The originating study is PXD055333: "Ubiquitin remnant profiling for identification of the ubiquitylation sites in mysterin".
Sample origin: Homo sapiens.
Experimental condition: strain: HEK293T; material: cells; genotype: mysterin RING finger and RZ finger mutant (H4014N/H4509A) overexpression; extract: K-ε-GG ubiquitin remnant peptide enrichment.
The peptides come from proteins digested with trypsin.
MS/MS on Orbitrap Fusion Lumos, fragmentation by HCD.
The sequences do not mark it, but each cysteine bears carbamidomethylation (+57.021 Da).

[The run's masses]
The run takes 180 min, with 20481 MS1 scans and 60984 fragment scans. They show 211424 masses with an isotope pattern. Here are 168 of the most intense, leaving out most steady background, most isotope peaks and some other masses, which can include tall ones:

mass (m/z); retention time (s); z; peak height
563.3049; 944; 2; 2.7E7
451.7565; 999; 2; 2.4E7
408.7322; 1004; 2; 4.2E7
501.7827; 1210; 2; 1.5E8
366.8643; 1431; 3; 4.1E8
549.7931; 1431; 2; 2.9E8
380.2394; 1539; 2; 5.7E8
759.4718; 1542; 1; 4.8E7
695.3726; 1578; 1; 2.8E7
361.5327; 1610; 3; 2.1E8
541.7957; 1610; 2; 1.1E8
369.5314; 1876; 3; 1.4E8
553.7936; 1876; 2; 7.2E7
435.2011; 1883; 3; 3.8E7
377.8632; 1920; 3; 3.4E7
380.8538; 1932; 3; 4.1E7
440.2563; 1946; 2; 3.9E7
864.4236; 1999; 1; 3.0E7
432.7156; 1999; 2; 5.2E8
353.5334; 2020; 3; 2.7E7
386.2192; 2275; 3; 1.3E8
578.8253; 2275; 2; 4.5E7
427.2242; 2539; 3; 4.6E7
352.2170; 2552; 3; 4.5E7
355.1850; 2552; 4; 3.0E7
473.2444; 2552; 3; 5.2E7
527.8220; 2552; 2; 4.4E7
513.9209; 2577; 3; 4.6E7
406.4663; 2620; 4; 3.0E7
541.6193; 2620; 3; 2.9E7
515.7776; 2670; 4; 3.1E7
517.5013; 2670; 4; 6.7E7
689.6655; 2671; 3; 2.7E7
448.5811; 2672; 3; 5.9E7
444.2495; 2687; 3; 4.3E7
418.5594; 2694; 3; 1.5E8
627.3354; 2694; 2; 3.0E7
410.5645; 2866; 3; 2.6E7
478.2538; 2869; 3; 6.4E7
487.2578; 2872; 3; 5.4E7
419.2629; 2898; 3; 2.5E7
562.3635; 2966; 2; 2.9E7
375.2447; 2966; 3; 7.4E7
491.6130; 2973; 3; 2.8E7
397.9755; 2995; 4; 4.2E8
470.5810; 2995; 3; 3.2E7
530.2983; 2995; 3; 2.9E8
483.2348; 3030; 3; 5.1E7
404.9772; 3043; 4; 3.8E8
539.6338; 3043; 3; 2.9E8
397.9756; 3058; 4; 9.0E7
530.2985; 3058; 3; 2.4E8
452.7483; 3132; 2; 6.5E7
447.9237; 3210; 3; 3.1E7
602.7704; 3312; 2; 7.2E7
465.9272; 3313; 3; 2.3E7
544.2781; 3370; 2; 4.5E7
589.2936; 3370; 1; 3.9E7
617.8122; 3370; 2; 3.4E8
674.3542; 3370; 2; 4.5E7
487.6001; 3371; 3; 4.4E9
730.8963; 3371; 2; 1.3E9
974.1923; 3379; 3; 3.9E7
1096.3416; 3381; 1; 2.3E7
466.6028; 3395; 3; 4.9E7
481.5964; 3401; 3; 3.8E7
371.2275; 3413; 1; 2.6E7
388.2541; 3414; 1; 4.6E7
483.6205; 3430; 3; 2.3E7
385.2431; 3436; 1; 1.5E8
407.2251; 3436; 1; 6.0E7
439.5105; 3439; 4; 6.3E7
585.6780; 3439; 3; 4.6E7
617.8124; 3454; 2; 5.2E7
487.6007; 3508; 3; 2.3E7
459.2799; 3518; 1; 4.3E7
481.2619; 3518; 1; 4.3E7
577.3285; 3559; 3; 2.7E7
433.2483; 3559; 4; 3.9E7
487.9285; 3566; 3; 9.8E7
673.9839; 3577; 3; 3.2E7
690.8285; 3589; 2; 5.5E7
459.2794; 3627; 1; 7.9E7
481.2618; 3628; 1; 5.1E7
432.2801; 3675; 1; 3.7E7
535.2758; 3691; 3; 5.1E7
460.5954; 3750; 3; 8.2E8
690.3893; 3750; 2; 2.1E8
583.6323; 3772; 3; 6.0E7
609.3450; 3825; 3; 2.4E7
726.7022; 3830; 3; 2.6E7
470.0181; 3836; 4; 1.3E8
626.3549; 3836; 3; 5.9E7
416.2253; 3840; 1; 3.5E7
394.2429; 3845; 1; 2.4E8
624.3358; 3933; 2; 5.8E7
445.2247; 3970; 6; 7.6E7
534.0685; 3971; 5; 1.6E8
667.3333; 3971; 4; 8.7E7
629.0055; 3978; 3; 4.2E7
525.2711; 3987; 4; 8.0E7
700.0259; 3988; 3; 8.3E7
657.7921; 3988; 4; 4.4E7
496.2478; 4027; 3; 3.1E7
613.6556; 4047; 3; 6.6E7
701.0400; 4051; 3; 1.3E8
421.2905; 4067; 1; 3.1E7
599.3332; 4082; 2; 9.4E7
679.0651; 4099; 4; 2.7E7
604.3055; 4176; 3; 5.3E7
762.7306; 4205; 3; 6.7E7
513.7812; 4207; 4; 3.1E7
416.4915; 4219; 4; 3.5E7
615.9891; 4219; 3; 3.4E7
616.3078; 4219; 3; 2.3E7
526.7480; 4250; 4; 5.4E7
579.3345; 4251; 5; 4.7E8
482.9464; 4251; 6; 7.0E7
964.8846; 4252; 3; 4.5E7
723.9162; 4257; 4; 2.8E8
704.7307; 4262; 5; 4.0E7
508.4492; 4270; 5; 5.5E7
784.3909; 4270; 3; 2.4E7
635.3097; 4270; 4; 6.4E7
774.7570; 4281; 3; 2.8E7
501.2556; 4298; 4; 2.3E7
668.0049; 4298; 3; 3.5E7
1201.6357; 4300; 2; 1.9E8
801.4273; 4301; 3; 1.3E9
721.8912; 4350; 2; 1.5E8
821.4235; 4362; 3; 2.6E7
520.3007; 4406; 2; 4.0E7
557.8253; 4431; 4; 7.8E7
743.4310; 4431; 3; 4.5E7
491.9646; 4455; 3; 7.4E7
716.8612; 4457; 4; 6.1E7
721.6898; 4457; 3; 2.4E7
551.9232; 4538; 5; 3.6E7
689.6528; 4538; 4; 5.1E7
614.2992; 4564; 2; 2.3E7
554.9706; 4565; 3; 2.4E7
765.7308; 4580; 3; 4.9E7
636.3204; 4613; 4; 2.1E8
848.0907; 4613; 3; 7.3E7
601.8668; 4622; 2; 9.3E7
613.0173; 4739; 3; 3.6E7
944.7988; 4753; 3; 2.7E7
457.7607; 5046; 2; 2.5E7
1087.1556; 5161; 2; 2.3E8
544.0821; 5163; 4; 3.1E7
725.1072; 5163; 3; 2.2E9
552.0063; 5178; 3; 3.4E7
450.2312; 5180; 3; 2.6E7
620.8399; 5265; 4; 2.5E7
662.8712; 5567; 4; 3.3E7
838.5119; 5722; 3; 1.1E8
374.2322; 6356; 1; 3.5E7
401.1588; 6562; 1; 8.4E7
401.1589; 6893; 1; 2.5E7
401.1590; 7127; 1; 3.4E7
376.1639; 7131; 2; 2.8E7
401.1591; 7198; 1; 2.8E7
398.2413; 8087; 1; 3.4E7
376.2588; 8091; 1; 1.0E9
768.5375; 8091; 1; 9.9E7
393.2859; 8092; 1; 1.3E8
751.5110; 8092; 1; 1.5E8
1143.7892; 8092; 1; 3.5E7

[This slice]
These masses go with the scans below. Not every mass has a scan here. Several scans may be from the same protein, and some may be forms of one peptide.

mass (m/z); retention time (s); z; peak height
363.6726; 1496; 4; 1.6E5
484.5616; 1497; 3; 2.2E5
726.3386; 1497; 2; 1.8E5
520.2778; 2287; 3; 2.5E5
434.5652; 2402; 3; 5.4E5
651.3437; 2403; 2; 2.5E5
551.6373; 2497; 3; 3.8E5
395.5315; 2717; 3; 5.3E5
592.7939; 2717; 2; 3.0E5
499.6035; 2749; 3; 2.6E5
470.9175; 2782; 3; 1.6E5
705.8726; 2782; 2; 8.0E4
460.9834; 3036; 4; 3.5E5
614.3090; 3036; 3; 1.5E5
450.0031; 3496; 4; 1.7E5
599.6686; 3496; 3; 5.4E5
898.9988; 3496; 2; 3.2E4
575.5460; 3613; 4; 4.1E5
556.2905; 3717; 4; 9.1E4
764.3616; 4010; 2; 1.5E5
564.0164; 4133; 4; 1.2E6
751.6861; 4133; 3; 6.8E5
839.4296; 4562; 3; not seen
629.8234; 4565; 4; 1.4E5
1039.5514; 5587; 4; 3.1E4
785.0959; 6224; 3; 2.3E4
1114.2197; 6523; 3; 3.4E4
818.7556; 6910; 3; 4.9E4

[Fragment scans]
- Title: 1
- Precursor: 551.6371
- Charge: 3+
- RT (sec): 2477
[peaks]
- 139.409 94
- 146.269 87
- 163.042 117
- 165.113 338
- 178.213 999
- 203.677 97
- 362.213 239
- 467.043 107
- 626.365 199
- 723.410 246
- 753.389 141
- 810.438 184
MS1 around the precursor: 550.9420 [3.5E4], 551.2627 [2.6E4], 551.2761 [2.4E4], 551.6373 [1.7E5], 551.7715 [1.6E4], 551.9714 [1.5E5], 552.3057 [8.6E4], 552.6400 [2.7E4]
Proposed peptide: GK(+114.04)SETILSPPPEKR
Posterior probability: 60%
Ion assignments: y(6)^2 at 362.21; y(5) at 626.37; y(6) at 723.41; y(7) at 810.44

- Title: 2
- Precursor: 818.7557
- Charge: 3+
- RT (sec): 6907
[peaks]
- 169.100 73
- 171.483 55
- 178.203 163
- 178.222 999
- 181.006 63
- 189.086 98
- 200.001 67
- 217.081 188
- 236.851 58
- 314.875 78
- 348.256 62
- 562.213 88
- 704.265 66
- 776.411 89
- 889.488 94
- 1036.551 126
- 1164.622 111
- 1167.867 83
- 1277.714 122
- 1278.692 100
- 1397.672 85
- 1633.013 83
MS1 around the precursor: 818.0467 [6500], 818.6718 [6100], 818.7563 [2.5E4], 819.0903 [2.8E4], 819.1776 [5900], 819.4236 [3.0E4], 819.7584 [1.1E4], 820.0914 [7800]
Proposed peptide: SEVDMFVAQAVLQFLCLK(+114.04)NK
Posterior probability: 90%
Ion assignments: a(2) at 189.09; b(2) at 217.08; b(5) at 562.21; y(5) at 776.41; y(6) at 889.49; y(7) at 1036.55; y(8) at 1164.62; y(9) at 1277.71

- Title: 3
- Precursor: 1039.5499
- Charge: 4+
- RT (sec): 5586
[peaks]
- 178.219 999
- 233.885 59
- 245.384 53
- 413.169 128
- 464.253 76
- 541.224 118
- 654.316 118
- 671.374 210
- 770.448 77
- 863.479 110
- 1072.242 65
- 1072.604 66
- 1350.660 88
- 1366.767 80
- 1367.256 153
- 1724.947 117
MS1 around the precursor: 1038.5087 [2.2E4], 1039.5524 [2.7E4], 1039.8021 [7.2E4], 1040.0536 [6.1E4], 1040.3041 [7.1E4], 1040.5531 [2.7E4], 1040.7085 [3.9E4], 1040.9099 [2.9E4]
Proposed peptide: (-17.03)-QETAQISSNPPTSVPTAPALSSVIAPK(+114.04)NSTVTLVPEQIGK
Posterior probability: 60%
Ion assignments: b(4) at 413.17; b(5) at 541.22; b(6) at 654.32; y(6) at 671.37; y(7) at 770.45; y(26)^2 at 1366.77; y(15) at 1724.95

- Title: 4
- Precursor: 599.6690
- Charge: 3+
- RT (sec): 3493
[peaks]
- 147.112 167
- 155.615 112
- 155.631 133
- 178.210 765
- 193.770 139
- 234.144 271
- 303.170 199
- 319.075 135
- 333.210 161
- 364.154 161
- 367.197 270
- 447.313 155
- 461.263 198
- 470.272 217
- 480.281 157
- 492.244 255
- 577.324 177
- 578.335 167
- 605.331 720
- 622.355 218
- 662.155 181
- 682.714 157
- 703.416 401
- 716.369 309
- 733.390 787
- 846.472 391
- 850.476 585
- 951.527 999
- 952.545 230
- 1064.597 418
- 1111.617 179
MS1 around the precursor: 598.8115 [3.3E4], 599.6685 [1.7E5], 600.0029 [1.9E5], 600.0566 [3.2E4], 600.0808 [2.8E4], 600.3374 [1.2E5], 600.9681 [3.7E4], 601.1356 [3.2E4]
Proposed peptide: KYEAIQLTFK(+114.04)QVSK
Posterior probability: 99%
Ion assignments: y(1) at 147.11; y(2) at 234.14; b(5)^2 at 303.17; y(3) at 333.21; b(6)^2 at 367.20; y(4) at 461.26; internal-K(+114.04)QV at 470.27; b(4) at 492.24; b(5) at 605.33; y(5) at 703.42; b(6)-17 at 716.37; b(6) at 733.39; b(7) at 846.47; y(6) at 850.48; y(7) at 951.53; y(8) at 1064.60

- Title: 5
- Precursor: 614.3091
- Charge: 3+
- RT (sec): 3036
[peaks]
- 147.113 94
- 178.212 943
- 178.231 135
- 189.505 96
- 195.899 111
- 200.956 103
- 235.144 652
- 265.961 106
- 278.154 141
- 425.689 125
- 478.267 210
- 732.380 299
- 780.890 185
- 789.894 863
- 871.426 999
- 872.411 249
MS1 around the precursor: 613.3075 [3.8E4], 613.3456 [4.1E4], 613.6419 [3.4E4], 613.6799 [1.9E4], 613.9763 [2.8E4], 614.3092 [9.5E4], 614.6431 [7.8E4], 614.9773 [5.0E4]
Proposed peptide: VYDERK(+114.04)EESISLMK
Posterior probability: 90%
Ion assignments: y(1) at 147.11; a(2) at 235.14; y(2) at 278.15; y(4) at 478.27; y(11)^2 at 732.38; y(12)-18^2 at 780.89; y(12)^2 at 789.89; y(13)^2 at 871.43

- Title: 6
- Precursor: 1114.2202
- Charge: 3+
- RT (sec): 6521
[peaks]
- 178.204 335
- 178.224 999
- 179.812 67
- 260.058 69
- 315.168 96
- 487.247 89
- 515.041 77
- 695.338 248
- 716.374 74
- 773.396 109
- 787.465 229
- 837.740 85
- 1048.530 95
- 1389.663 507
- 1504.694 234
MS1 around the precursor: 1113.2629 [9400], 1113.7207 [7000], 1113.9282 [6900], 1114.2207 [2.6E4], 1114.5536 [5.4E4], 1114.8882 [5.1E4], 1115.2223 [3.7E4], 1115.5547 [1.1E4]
Proposed peptide: SNIVDMLYLK(+114.04)DLAFVDPEDCTPLSTITR
Posterior probability: 60%
Ion assignments: b(3) at 315.17; y(12)^2 at 695.34; b(7) at 773.40; y(7) at 787.47; y(9) at 1048.53; y(12) at 1389.66; y(13) at 1504.69

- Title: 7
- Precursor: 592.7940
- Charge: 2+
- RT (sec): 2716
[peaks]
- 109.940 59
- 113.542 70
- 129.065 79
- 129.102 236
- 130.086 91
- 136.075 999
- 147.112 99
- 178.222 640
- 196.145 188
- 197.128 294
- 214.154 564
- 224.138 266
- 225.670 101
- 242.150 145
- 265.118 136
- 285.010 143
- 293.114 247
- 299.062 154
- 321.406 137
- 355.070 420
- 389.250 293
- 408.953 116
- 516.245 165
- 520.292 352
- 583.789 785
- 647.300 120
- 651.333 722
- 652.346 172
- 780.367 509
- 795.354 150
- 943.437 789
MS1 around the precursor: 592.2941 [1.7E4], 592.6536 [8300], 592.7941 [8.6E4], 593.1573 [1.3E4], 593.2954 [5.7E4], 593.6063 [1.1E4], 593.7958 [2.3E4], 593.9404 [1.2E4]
Proposed peptide: QLYEMMK(+114.04)K
Posterior probability: 99%
Ion assignments: y(1)-18 at 129.10; y(1)-17 at 130.09; immonium Y at 136.08; y(1) at 147.11; a(2) at 214.15; b(2)-18 at 224.14; b(2) at 242.15; internal-YE-28 at 265.12; internal-YE at 293.11; y(2) at 389.25; b(4)-18 at 516.25; y(3) at 520.29; precursor-18^2 at 583.79; y(4) at 651.33; y(5) at 780.37; y(6) at 943.44

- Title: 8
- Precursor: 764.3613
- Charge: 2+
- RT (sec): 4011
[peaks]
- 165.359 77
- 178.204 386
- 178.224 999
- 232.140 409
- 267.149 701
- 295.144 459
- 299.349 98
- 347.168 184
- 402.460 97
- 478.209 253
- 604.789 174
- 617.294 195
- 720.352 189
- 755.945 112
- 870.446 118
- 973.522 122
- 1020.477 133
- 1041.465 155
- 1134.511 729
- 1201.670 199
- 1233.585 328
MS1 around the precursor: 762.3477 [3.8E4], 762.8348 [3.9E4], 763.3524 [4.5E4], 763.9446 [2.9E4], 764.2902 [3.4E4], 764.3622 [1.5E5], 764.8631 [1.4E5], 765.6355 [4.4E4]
Proposed peptide: no reliable match

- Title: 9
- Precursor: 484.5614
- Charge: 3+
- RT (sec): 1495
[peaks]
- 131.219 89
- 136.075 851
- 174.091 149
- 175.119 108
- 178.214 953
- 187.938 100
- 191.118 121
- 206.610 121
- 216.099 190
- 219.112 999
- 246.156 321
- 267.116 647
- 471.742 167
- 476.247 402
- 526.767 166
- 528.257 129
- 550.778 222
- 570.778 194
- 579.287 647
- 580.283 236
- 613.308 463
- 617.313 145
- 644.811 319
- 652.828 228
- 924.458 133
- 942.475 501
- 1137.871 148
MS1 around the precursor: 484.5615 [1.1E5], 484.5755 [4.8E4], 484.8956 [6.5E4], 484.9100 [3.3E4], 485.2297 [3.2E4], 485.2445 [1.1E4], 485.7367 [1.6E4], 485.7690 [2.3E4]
Proposed peptide: YMSQSK(+114.04)HTEAR
Posterior probability: 99%
Ion assignments: immonium Y at 136.08; y(1) at 175.12; internal-SQ at 216.10; y(2) at 246.16; a(2) at 267.12; y(7)^2 at 471.74; y(4) at 476.25; y(8)-18^2 at 526.77; y(9)-17^2 at 570.78; y(9)^2 at 579.29; y(5) at 613.31; y(10)^2 at 644.81; y(7)-18 at 924.46; y(7) at 942.48

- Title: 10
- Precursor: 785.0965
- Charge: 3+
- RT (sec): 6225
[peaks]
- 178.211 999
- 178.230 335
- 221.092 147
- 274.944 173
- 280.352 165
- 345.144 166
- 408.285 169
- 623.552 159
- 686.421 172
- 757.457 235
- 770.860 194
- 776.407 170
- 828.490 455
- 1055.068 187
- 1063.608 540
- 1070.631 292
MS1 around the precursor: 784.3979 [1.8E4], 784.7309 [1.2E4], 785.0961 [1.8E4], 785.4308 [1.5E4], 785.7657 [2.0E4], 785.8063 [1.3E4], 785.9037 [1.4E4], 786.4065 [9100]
Proposed peptide: VQQQEDEITVLK(+114.04)AALADVLR
Posterior probability: 60%
Ion assignments: y(6) at 686.42; y(7) at 757.46; y(8) at 828.49; y(18)-17^2 at 1055.07; y(9) at 1070.63

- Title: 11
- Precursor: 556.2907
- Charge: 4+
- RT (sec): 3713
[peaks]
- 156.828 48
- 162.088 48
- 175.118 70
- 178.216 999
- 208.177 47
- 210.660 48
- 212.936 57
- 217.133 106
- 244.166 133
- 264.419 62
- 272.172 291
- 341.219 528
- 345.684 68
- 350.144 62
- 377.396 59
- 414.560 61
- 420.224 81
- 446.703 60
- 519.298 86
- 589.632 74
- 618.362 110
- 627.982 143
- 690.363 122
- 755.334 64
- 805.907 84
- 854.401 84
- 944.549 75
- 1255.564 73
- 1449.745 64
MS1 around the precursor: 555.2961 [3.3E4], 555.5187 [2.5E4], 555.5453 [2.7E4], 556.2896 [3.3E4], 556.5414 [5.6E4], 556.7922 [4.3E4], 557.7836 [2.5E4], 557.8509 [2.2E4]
Proposed peptide: SGKFVFSFKVGQGYPHDPPK
Posterior probability: 90%
Ion assignments: y(2) at 244.17; y(3) at 341.22; y(6)^2 at 345.68; internal-PHD at 350.14; b(4) at 420.22; b(5) at 519.30; b(16)^3 at 589.63; b(17)^3 at 627.98; y(6) at 690.36

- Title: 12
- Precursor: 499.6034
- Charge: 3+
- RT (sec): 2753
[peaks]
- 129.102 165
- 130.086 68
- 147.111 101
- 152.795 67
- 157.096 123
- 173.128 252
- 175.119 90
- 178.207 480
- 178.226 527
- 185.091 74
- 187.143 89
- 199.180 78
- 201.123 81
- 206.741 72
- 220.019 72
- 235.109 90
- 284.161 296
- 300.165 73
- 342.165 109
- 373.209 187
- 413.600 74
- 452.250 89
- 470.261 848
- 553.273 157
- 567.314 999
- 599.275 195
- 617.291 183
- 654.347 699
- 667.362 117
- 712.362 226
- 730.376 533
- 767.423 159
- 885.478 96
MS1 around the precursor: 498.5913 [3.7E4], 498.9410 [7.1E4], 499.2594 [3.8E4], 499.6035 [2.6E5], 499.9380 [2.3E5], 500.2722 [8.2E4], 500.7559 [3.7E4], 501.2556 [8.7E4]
Proposed peptide: GK(+114.04)SETILSPPPEK
Posterior probability: 99%
Ion assignments: y(1)-18 at 129.10; y(1)-17 at 130.09; y(1) at 147.11; internal-SP-28 at 157.10; internal-LS-28 at 173.13; internal-SP at 185.09; internal-LS at 201.12; y(5)^2 at 284.16; b(2) at 300.17; y(3) at 373.21; y(4)-18 at 452.25; y(4) at 470.26; y(5) at 567.31; b(5)-18 at 599.28; b(5) at 617.29; y(6) at 654.35; b(6)-18 at 712.36; b(6) at 730.38; y(7) at 767.42

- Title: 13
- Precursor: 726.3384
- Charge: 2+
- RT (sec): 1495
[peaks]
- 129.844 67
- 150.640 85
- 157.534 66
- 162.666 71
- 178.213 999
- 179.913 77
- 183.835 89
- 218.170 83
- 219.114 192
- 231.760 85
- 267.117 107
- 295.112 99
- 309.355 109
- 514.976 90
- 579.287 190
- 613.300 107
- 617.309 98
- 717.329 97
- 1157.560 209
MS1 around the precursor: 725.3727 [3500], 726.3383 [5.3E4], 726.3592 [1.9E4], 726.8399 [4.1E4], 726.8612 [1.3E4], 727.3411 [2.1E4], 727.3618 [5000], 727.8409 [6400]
Proposed peptide: YMSQSK(+114.04)HTEAR
Posterior probability: 60%
Ion assignments: a(2) at 267.12; b(2) at 295.11; y(9)^2 at 579.29; y(5) at 613.30; precursor-18^2 at 717.33; y(9) at 1157.56

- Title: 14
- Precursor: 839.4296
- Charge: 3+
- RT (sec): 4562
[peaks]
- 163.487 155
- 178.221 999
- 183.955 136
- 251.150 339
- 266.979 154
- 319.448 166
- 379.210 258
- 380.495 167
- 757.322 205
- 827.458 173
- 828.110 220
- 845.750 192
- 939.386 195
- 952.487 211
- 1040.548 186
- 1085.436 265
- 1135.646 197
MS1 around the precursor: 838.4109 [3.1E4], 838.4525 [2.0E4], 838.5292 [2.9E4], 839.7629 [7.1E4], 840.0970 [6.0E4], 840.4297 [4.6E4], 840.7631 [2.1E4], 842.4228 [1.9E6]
Proposed peptide: LHQLLALTLWK(+114.04)EQNYCESR
Posterior probability: 60%
Ion assignments: b(2) at 251.15; b(3) at 379.21; y(10)^2 at 757.32; y(8) at 1085.44

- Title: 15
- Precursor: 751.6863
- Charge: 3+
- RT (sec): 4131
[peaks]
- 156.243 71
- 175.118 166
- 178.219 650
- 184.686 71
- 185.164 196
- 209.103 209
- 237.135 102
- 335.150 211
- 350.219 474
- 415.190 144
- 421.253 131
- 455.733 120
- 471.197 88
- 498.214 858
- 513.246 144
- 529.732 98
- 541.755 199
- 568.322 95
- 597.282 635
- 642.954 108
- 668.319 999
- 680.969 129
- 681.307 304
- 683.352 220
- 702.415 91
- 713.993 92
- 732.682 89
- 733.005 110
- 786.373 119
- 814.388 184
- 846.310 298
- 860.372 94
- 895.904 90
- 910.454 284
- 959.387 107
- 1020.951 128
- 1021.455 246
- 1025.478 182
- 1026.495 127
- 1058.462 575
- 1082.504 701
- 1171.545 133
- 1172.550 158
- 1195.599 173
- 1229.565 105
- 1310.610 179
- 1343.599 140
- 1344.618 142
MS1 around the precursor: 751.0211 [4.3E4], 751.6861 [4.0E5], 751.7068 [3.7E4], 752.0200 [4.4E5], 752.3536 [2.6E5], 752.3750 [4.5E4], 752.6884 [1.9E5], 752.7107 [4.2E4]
Proposed peptide: IVHAFDMEDLGDK(+114.04)AVYCR
Posterior probability: 99%
Ion assignments: y(1) at 175.12; a(2) at 185.16; internal-HA at 209.10; internal-VH at 237.14; y(2) at 335.15; b(3) at 350.22; internal-GDK(+114.04) at 415.19; b(4) at 421.25; y(6)^2 at 455.73; internal-HAFD at 471.20; y(3) at 498.21; y(7)^2 at 513.25; b(9)^2 at 529.73; y(8)^2 at 541.76; b(5) at 568.32; y(4) at 597.28; y(5) at 668.32; y(16)^3 at 680.97; y(16)^3 isotope at 681.31; b(6) at 683.35; y(17)^3 at 713.99; b(7) at 814.39; y(6) at 910.45; y(16)^2 at 1020.95; y(16)^2 isotope at 1021.46; y(7) at 1025.48; b(9) at 1058.46; y(8) at 1082.50; b(10) at 1171.55; b(10) isotope at 1172.55; y(9) at 1195.60; y(10) at 1310.61; b(12) at 1343.60

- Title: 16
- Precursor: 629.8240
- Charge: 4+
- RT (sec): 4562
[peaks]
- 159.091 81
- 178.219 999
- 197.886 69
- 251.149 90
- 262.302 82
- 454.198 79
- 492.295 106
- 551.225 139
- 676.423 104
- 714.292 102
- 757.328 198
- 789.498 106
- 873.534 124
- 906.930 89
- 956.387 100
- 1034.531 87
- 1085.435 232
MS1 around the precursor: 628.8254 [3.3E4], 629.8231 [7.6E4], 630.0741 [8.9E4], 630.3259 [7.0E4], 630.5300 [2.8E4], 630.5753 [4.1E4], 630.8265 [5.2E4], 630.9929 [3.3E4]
Proposed peptide: LHQLLALTLWK(+114.04)EQNYCESR
Posterior probability: 99%
Ion assignments: immonium W at 159.09; b(2) at 251.15; b(4) at 492.30; y(4) at 551.23; b(6) at 676.42; y(5) at 714.29; y(10)^2 at 757.33; b(7) at 789.50; b(8)-17 at 873.53; y(7) at 956.39; y(8) at 1085.44

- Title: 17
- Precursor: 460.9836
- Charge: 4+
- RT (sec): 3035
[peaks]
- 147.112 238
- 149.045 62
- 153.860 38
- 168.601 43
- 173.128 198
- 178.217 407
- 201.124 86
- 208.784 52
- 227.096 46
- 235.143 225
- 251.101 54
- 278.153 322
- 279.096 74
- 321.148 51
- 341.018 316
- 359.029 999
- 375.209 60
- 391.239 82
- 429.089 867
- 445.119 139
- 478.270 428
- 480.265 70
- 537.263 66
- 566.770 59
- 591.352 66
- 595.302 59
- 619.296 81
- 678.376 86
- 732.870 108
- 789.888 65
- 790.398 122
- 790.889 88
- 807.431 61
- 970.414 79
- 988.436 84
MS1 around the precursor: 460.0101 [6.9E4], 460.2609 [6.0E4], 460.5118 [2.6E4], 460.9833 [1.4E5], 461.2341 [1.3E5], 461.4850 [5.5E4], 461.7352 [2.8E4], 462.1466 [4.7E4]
Same neutral mass as scan 5, in a different charge state and at about the same time. Recurring here: that scan's y(1), y(2), y(4) and y(12)^2.
Proposed peptide: VYDERK(+114.04)EESISLMK
Posterior probability: 99%
Ion assignments: y(1) at 147.11; a(2) at 235.14; y(2) at 278.15; y(3) at 391.24; y(4) at 478.27; y(5) at 591.35; y(6) at 678.38; y(12)^2 at 789.89; y(7)-17 at 790.40; y(7) at 807.43

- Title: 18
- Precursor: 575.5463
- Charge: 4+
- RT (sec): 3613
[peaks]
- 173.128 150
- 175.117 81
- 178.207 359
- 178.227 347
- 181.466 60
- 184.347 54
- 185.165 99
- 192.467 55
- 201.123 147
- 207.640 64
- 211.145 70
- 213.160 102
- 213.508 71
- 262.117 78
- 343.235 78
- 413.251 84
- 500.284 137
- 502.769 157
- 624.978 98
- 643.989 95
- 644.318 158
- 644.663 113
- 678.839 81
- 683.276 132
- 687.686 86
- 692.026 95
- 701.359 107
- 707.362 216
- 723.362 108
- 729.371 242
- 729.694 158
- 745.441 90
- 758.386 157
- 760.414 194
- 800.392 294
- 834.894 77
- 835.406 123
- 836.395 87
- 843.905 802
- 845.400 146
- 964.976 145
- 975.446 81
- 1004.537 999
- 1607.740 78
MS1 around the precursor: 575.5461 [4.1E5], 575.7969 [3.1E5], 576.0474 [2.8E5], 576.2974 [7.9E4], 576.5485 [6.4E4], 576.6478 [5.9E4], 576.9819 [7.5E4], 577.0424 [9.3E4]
Proposed peptide: ISGLK(+114.04)SGEGSQHPFGAMNIVR
Posterior probability: 99%
Ion assignments: a(2) at 173.13; y(1) at 175.12; internal-IV-28 at 185.17; b(2) at 201.12; internal-IV at 213.16; internal-GLK(+114.04) at 413.25; internal-SGLK(+114.04) at 500.28; y(9)^2 at 502.77; y(12)^2 at 678.84; y(13)^2 at 707.36; y(20)^3 at 729.37; y(7) at 760.41; y(15)^2 at 800.39; y(16)-18^2 at 834.89; y(16)-17^2 at 835.41; y(16)^2 at 843.91; y(17)^2 at 964.98; y(9) at 1004.54

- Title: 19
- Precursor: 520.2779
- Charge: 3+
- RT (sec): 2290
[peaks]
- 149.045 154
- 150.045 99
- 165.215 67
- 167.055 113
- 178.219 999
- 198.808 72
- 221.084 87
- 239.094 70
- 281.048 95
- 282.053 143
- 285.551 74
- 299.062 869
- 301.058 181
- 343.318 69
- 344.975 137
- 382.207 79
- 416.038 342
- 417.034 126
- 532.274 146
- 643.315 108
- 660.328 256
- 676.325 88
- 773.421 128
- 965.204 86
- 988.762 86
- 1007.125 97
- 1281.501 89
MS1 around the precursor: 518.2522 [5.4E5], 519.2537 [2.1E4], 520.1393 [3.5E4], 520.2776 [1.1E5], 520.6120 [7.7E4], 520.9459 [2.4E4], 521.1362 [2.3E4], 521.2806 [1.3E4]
Proposed peptide: EKSQK(+114.04)AIQDEIR
Posterior probability: 50%
Competing matches: EK(+114.04)SQKAIQDEIR (confidence 40%)
Localization is not certain.
Ion assignments, assuming the first: y(4) at 532.27; y(5)-17 at 643.32; y(5) at 660.33; y(6) at 773.42

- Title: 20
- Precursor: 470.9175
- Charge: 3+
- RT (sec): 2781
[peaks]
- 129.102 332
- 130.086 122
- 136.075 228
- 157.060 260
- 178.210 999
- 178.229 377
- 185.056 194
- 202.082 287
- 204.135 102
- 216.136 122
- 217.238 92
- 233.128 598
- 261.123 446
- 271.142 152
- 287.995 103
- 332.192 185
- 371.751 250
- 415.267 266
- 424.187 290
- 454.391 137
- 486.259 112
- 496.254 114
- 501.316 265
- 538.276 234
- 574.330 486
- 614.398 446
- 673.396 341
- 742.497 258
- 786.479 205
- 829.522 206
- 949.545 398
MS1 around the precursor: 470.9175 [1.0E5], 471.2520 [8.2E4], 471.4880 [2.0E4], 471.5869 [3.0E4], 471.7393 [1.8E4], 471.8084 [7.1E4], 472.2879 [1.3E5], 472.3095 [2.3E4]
Proposed peptide: SNPYYIVK(+114.04)QGK
Posterior probability: 99%
Ion assignments: y(1)-18 at 129.10; y(1)-17 at 130.09; immonium Y at 136.08; b(2)-17 at 185.06; b(2) at 202.08; y(2) at 204.14; a(3) at 271.14; y(3) at 332.19; internal-PYY at 424.19; y(4) at 574.33; y(5) at 673.40; y(6) at 786.48; y(7) at 949.55

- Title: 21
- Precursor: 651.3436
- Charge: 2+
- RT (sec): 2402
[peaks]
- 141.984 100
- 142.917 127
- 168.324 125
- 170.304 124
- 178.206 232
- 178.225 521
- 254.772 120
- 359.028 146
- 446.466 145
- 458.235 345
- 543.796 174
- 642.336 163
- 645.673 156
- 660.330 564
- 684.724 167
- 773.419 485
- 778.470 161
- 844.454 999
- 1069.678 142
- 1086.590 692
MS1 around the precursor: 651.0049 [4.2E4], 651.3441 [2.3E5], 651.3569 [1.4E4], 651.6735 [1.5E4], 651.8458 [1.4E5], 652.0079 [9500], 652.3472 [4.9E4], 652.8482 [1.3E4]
Proposed peptide: SQK(+114.04)AIQDEIR
Posterior probability: 90%
Ion assignments: b(3) at 458.24; y(8)^2 at 543.80; precursor-18^2 at 642.34; y(5) at 660.33; y(6) at 773.42; y(7) at 844.45; y(8) at 1086.59

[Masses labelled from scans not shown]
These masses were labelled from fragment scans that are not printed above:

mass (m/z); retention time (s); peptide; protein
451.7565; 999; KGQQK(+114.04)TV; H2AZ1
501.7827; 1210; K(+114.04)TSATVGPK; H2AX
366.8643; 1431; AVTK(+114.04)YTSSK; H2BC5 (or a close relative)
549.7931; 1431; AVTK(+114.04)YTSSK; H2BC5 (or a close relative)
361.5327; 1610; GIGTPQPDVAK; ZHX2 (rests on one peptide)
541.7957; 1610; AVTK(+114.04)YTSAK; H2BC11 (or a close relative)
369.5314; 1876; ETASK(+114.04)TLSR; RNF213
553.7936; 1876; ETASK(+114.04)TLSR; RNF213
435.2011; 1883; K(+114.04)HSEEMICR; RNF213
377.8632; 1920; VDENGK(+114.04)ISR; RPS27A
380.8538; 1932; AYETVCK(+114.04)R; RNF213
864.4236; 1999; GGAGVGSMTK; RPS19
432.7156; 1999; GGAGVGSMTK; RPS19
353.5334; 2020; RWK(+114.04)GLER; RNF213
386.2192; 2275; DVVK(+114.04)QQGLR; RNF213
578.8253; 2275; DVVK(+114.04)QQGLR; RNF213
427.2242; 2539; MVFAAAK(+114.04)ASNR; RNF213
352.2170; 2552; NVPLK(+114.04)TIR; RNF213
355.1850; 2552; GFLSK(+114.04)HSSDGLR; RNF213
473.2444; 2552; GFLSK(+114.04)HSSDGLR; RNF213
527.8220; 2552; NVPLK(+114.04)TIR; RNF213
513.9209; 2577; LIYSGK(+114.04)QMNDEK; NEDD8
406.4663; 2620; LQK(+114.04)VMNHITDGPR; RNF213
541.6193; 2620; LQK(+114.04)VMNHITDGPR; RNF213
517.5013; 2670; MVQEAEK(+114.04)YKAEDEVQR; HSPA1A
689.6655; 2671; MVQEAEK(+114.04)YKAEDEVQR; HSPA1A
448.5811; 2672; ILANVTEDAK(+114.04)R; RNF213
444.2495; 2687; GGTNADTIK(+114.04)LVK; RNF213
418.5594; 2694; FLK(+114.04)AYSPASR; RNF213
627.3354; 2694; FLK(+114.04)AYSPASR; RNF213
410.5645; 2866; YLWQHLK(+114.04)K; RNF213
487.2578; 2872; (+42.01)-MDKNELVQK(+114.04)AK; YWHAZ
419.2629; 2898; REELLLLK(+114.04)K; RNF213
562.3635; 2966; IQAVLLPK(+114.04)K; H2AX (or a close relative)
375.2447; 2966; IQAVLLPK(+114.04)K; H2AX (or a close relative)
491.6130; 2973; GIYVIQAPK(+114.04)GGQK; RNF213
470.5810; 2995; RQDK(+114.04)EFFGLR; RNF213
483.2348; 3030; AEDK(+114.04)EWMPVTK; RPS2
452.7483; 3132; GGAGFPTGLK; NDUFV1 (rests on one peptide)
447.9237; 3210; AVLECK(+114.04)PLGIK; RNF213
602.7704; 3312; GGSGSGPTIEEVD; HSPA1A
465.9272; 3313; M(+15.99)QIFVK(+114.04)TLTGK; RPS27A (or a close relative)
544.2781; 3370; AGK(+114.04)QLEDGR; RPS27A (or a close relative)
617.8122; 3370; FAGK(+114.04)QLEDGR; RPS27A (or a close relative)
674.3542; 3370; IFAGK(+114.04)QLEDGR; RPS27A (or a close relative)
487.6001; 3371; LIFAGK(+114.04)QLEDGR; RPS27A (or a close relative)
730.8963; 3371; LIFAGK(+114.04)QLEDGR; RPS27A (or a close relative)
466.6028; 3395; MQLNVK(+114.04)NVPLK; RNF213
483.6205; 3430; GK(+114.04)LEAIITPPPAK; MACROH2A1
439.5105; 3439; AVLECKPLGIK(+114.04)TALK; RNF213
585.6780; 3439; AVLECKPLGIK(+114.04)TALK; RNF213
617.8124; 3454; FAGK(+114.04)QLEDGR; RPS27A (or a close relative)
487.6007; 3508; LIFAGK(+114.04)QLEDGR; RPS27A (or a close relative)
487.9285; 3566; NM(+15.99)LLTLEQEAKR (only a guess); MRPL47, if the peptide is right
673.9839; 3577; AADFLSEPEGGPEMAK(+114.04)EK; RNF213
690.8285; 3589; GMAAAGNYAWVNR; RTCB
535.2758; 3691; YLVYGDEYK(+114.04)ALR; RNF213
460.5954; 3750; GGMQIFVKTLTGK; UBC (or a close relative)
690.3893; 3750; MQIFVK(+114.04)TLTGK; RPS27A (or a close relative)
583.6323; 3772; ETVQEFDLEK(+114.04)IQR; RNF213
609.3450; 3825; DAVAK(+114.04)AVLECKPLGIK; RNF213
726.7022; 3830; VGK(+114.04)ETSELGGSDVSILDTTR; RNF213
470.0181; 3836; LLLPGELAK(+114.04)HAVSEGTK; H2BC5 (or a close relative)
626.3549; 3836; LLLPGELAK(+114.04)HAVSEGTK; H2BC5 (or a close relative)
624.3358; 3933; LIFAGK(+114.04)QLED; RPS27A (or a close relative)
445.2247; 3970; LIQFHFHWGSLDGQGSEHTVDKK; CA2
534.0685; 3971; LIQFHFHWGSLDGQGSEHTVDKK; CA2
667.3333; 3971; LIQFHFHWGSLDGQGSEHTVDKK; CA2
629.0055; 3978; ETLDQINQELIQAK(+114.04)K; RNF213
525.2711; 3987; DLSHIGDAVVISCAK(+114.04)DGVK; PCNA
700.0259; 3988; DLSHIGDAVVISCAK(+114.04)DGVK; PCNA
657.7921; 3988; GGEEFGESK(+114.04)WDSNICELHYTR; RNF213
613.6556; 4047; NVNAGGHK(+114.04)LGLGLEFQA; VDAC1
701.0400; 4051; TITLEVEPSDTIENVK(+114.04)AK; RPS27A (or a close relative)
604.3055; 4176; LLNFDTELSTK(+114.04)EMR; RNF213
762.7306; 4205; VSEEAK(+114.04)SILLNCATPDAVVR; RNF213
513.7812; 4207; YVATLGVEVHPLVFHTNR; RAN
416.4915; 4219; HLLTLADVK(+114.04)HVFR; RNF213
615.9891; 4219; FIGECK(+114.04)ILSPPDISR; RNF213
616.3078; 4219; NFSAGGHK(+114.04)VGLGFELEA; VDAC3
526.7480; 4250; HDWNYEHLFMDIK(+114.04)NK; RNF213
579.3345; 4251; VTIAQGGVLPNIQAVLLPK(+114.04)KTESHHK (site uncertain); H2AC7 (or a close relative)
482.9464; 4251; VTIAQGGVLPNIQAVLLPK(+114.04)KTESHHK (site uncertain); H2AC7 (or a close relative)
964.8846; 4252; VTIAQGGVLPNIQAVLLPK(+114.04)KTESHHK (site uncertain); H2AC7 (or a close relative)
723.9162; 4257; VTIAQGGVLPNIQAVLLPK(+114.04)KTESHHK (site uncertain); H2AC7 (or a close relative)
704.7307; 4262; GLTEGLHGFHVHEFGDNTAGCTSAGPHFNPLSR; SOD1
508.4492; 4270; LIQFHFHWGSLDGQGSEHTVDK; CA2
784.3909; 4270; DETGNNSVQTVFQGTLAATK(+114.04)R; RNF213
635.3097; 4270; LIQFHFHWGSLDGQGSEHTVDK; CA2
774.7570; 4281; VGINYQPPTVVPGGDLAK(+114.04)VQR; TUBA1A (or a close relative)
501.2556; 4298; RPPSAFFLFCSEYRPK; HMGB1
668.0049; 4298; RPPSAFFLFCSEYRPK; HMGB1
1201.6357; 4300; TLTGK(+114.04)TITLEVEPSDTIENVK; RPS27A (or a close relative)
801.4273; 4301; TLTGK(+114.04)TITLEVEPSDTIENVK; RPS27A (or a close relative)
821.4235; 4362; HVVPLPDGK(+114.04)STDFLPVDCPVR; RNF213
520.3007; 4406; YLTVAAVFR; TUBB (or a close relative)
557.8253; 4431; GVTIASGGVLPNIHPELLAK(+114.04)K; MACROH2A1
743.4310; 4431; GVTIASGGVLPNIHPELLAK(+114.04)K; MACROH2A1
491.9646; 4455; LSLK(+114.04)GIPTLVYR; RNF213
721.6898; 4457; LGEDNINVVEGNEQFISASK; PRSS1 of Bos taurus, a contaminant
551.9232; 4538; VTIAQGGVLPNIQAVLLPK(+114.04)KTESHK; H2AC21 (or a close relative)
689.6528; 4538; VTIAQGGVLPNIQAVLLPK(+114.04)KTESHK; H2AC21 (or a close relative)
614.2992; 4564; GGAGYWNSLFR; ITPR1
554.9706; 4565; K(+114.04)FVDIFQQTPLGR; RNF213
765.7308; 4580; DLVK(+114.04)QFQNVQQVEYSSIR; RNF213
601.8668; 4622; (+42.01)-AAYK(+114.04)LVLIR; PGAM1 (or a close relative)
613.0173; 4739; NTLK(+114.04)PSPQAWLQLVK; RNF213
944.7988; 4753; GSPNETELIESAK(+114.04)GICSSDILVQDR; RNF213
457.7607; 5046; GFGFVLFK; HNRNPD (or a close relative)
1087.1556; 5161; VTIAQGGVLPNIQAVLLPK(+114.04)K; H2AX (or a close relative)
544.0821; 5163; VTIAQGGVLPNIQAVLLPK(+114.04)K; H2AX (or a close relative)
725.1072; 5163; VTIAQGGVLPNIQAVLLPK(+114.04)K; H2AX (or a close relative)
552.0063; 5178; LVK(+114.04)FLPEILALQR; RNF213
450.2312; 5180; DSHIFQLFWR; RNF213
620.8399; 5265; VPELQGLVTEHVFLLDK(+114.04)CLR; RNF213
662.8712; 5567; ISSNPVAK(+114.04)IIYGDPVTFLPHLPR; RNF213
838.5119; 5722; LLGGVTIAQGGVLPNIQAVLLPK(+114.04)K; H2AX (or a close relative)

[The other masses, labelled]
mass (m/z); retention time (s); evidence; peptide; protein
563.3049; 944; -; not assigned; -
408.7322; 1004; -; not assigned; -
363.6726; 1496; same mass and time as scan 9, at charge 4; YMSQSK(+114.04)HTEAR; GET4
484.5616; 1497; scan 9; YMSQSK(+114.04)HTEAR; GET4
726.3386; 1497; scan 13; YMSQSK(+114.04)HTEAR (uncertain); GET4, if the peptide is right
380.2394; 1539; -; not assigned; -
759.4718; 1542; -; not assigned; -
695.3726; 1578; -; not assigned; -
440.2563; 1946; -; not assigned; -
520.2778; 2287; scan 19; EKSQK(+114.04)AIQDEIR (site uncertain); MAD2L1
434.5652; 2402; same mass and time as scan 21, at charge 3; SQK(+114.04)AIQDEIR; MAD2L1
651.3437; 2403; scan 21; SQK(+114.04)AIQDEIR; MAD2L1
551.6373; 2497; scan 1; GK(+114.04)SETILSPPPEKR (uncertain); MACROH2A2, if the peptide is right
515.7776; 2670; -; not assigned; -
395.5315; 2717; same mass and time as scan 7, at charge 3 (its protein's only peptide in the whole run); QLYEMMK(+114.04)K; GK5 (rests on one peptide)
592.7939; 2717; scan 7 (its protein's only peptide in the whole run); QLYEMMK(+114.04)K; GK5 (rests on one peptide)
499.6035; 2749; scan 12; GK(+114.04)SETILSPPPEK; MACROH2A2
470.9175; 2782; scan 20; SNPYYIVK(+114.04)QGK; SMC3
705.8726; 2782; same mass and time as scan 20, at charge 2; SNPYYIVK(+114.04)QGK; SMC3
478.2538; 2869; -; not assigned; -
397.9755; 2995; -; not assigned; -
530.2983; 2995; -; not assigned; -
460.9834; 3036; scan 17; VYDERK(+114.04)EESISLMK; SMC3
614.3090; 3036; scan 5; VYDERK(+114.04)EESISLMK; SMC3
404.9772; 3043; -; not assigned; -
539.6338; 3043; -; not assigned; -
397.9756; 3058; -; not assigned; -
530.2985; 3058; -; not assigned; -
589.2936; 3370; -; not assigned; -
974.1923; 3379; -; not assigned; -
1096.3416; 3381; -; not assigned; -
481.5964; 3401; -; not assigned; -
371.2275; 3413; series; probably a PEG-type polymer or detergent, one of a series 44.026 Da apart in neutral mass; -
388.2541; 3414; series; probably a PEG-type polymer or detergent, one of a series 44.026 Da apart in neutral mass; -
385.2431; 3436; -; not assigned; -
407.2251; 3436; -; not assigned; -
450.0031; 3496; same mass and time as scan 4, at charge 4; KYEAIQLTFK(+114.04)QVSK; SMC3
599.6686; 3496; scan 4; KYEAIQLTFK(+114.04)QVSK; SMC3
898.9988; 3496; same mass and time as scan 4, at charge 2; KYEAIQLTFK(+114.04)QVSK; SMC3
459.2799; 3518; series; probably a PEG-type polymer or detergent, one of a series 44.026 Da apart in neutral mass; -
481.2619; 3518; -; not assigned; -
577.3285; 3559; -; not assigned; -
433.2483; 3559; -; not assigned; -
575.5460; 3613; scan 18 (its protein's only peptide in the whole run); ISGLK(+114.04)SGEGSQHPFGAMNIVR; HIKESHI (rests on one peptide)
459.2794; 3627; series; probably a PEG-type polymer or detergent, one of a series 44.026 Da apart in neutral mass; -
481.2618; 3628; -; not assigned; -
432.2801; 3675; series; probably a PEG-type polymer or detergent, one of a series 44.026 Da apart in neutral mass; -
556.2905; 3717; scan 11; SGKFVFSFKVGQGYPHDPPK; UBE2M
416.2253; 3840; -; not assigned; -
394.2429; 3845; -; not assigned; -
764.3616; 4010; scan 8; not assigned; -
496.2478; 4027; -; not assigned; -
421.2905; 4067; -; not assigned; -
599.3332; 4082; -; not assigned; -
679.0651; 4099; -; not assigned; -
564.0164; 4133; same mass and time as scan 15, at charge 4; IVHAFDMEDLGDK(+114.04)AVYCR; CISD1
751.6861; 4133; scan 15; IVHAFDMEDLGDK(+114.04)AVYCR; CISD1
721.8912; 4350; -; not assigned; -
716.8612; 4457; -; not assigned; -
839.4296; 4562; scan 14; LHQLLALTLWK(+114.04)EQNYCESR (uncertain); GET4, if the peptide is right
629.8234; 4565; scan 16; LHQLLALTLWK(+114.04)EQNYCESR; GET4
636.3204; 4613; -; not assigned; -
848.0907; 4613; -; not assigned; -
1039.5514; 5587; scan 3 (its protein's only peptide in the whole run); (-17.03)-QETAQISSNPPTSVPTAPALSSVIAPK(+114.04)NSTVTLVPEQIGK (uncertain); TOM1L1, if the peptide is right (rests on one peptide)
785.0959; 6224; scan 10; VQQQEDEITVLK(+114.04)AALADVLR (uncertain); EML4, if the peptide is right
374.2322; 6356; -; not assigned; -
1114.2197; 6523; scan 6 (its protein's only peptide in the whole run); SNIVDMLYLK(+114.04)DLAFVDPEDCTPLSTITR (uncertain); CNNM3, if the peptide is right (rests on one peptide)
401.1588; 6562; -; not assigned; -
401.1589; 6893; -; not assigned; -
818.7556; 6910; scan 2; SEVDMFVAQAVLQFLCLK(+114.04)NK; GET4
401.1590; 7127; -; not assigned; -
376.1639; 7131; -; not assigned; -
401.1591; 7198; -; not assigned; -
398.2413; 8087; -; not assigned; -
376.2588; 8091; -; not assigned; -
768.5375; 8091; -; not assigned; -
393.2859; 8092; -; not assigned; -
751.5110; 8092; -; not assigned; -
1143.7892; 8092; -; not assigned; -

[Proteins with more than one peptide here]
- Scans 2, 9 and 16: 3 peptides of Golgi to ER traffic protein 4 homolog (GET4, Q7L5D6). These scans cover residues 53-63, 145-163 and 190-209 of its 327 residues. Scans 13 and 14 may belong here too.
- Scans 4, 5, 17 and 20: 3 peptides of Structural maintenance of chromosomes protein 3 (SMC3, Q9UQE7). These scans cover residues 133-143, 167-180 and 1025-1038 of its 1217 residues.
- Scans 19 and 21: 2 peptides of Mitotic spindle assembly checkpoint protein MAD2A (MAD2L1, Q13257). These scans cover residues 118-129 of its 205 residues.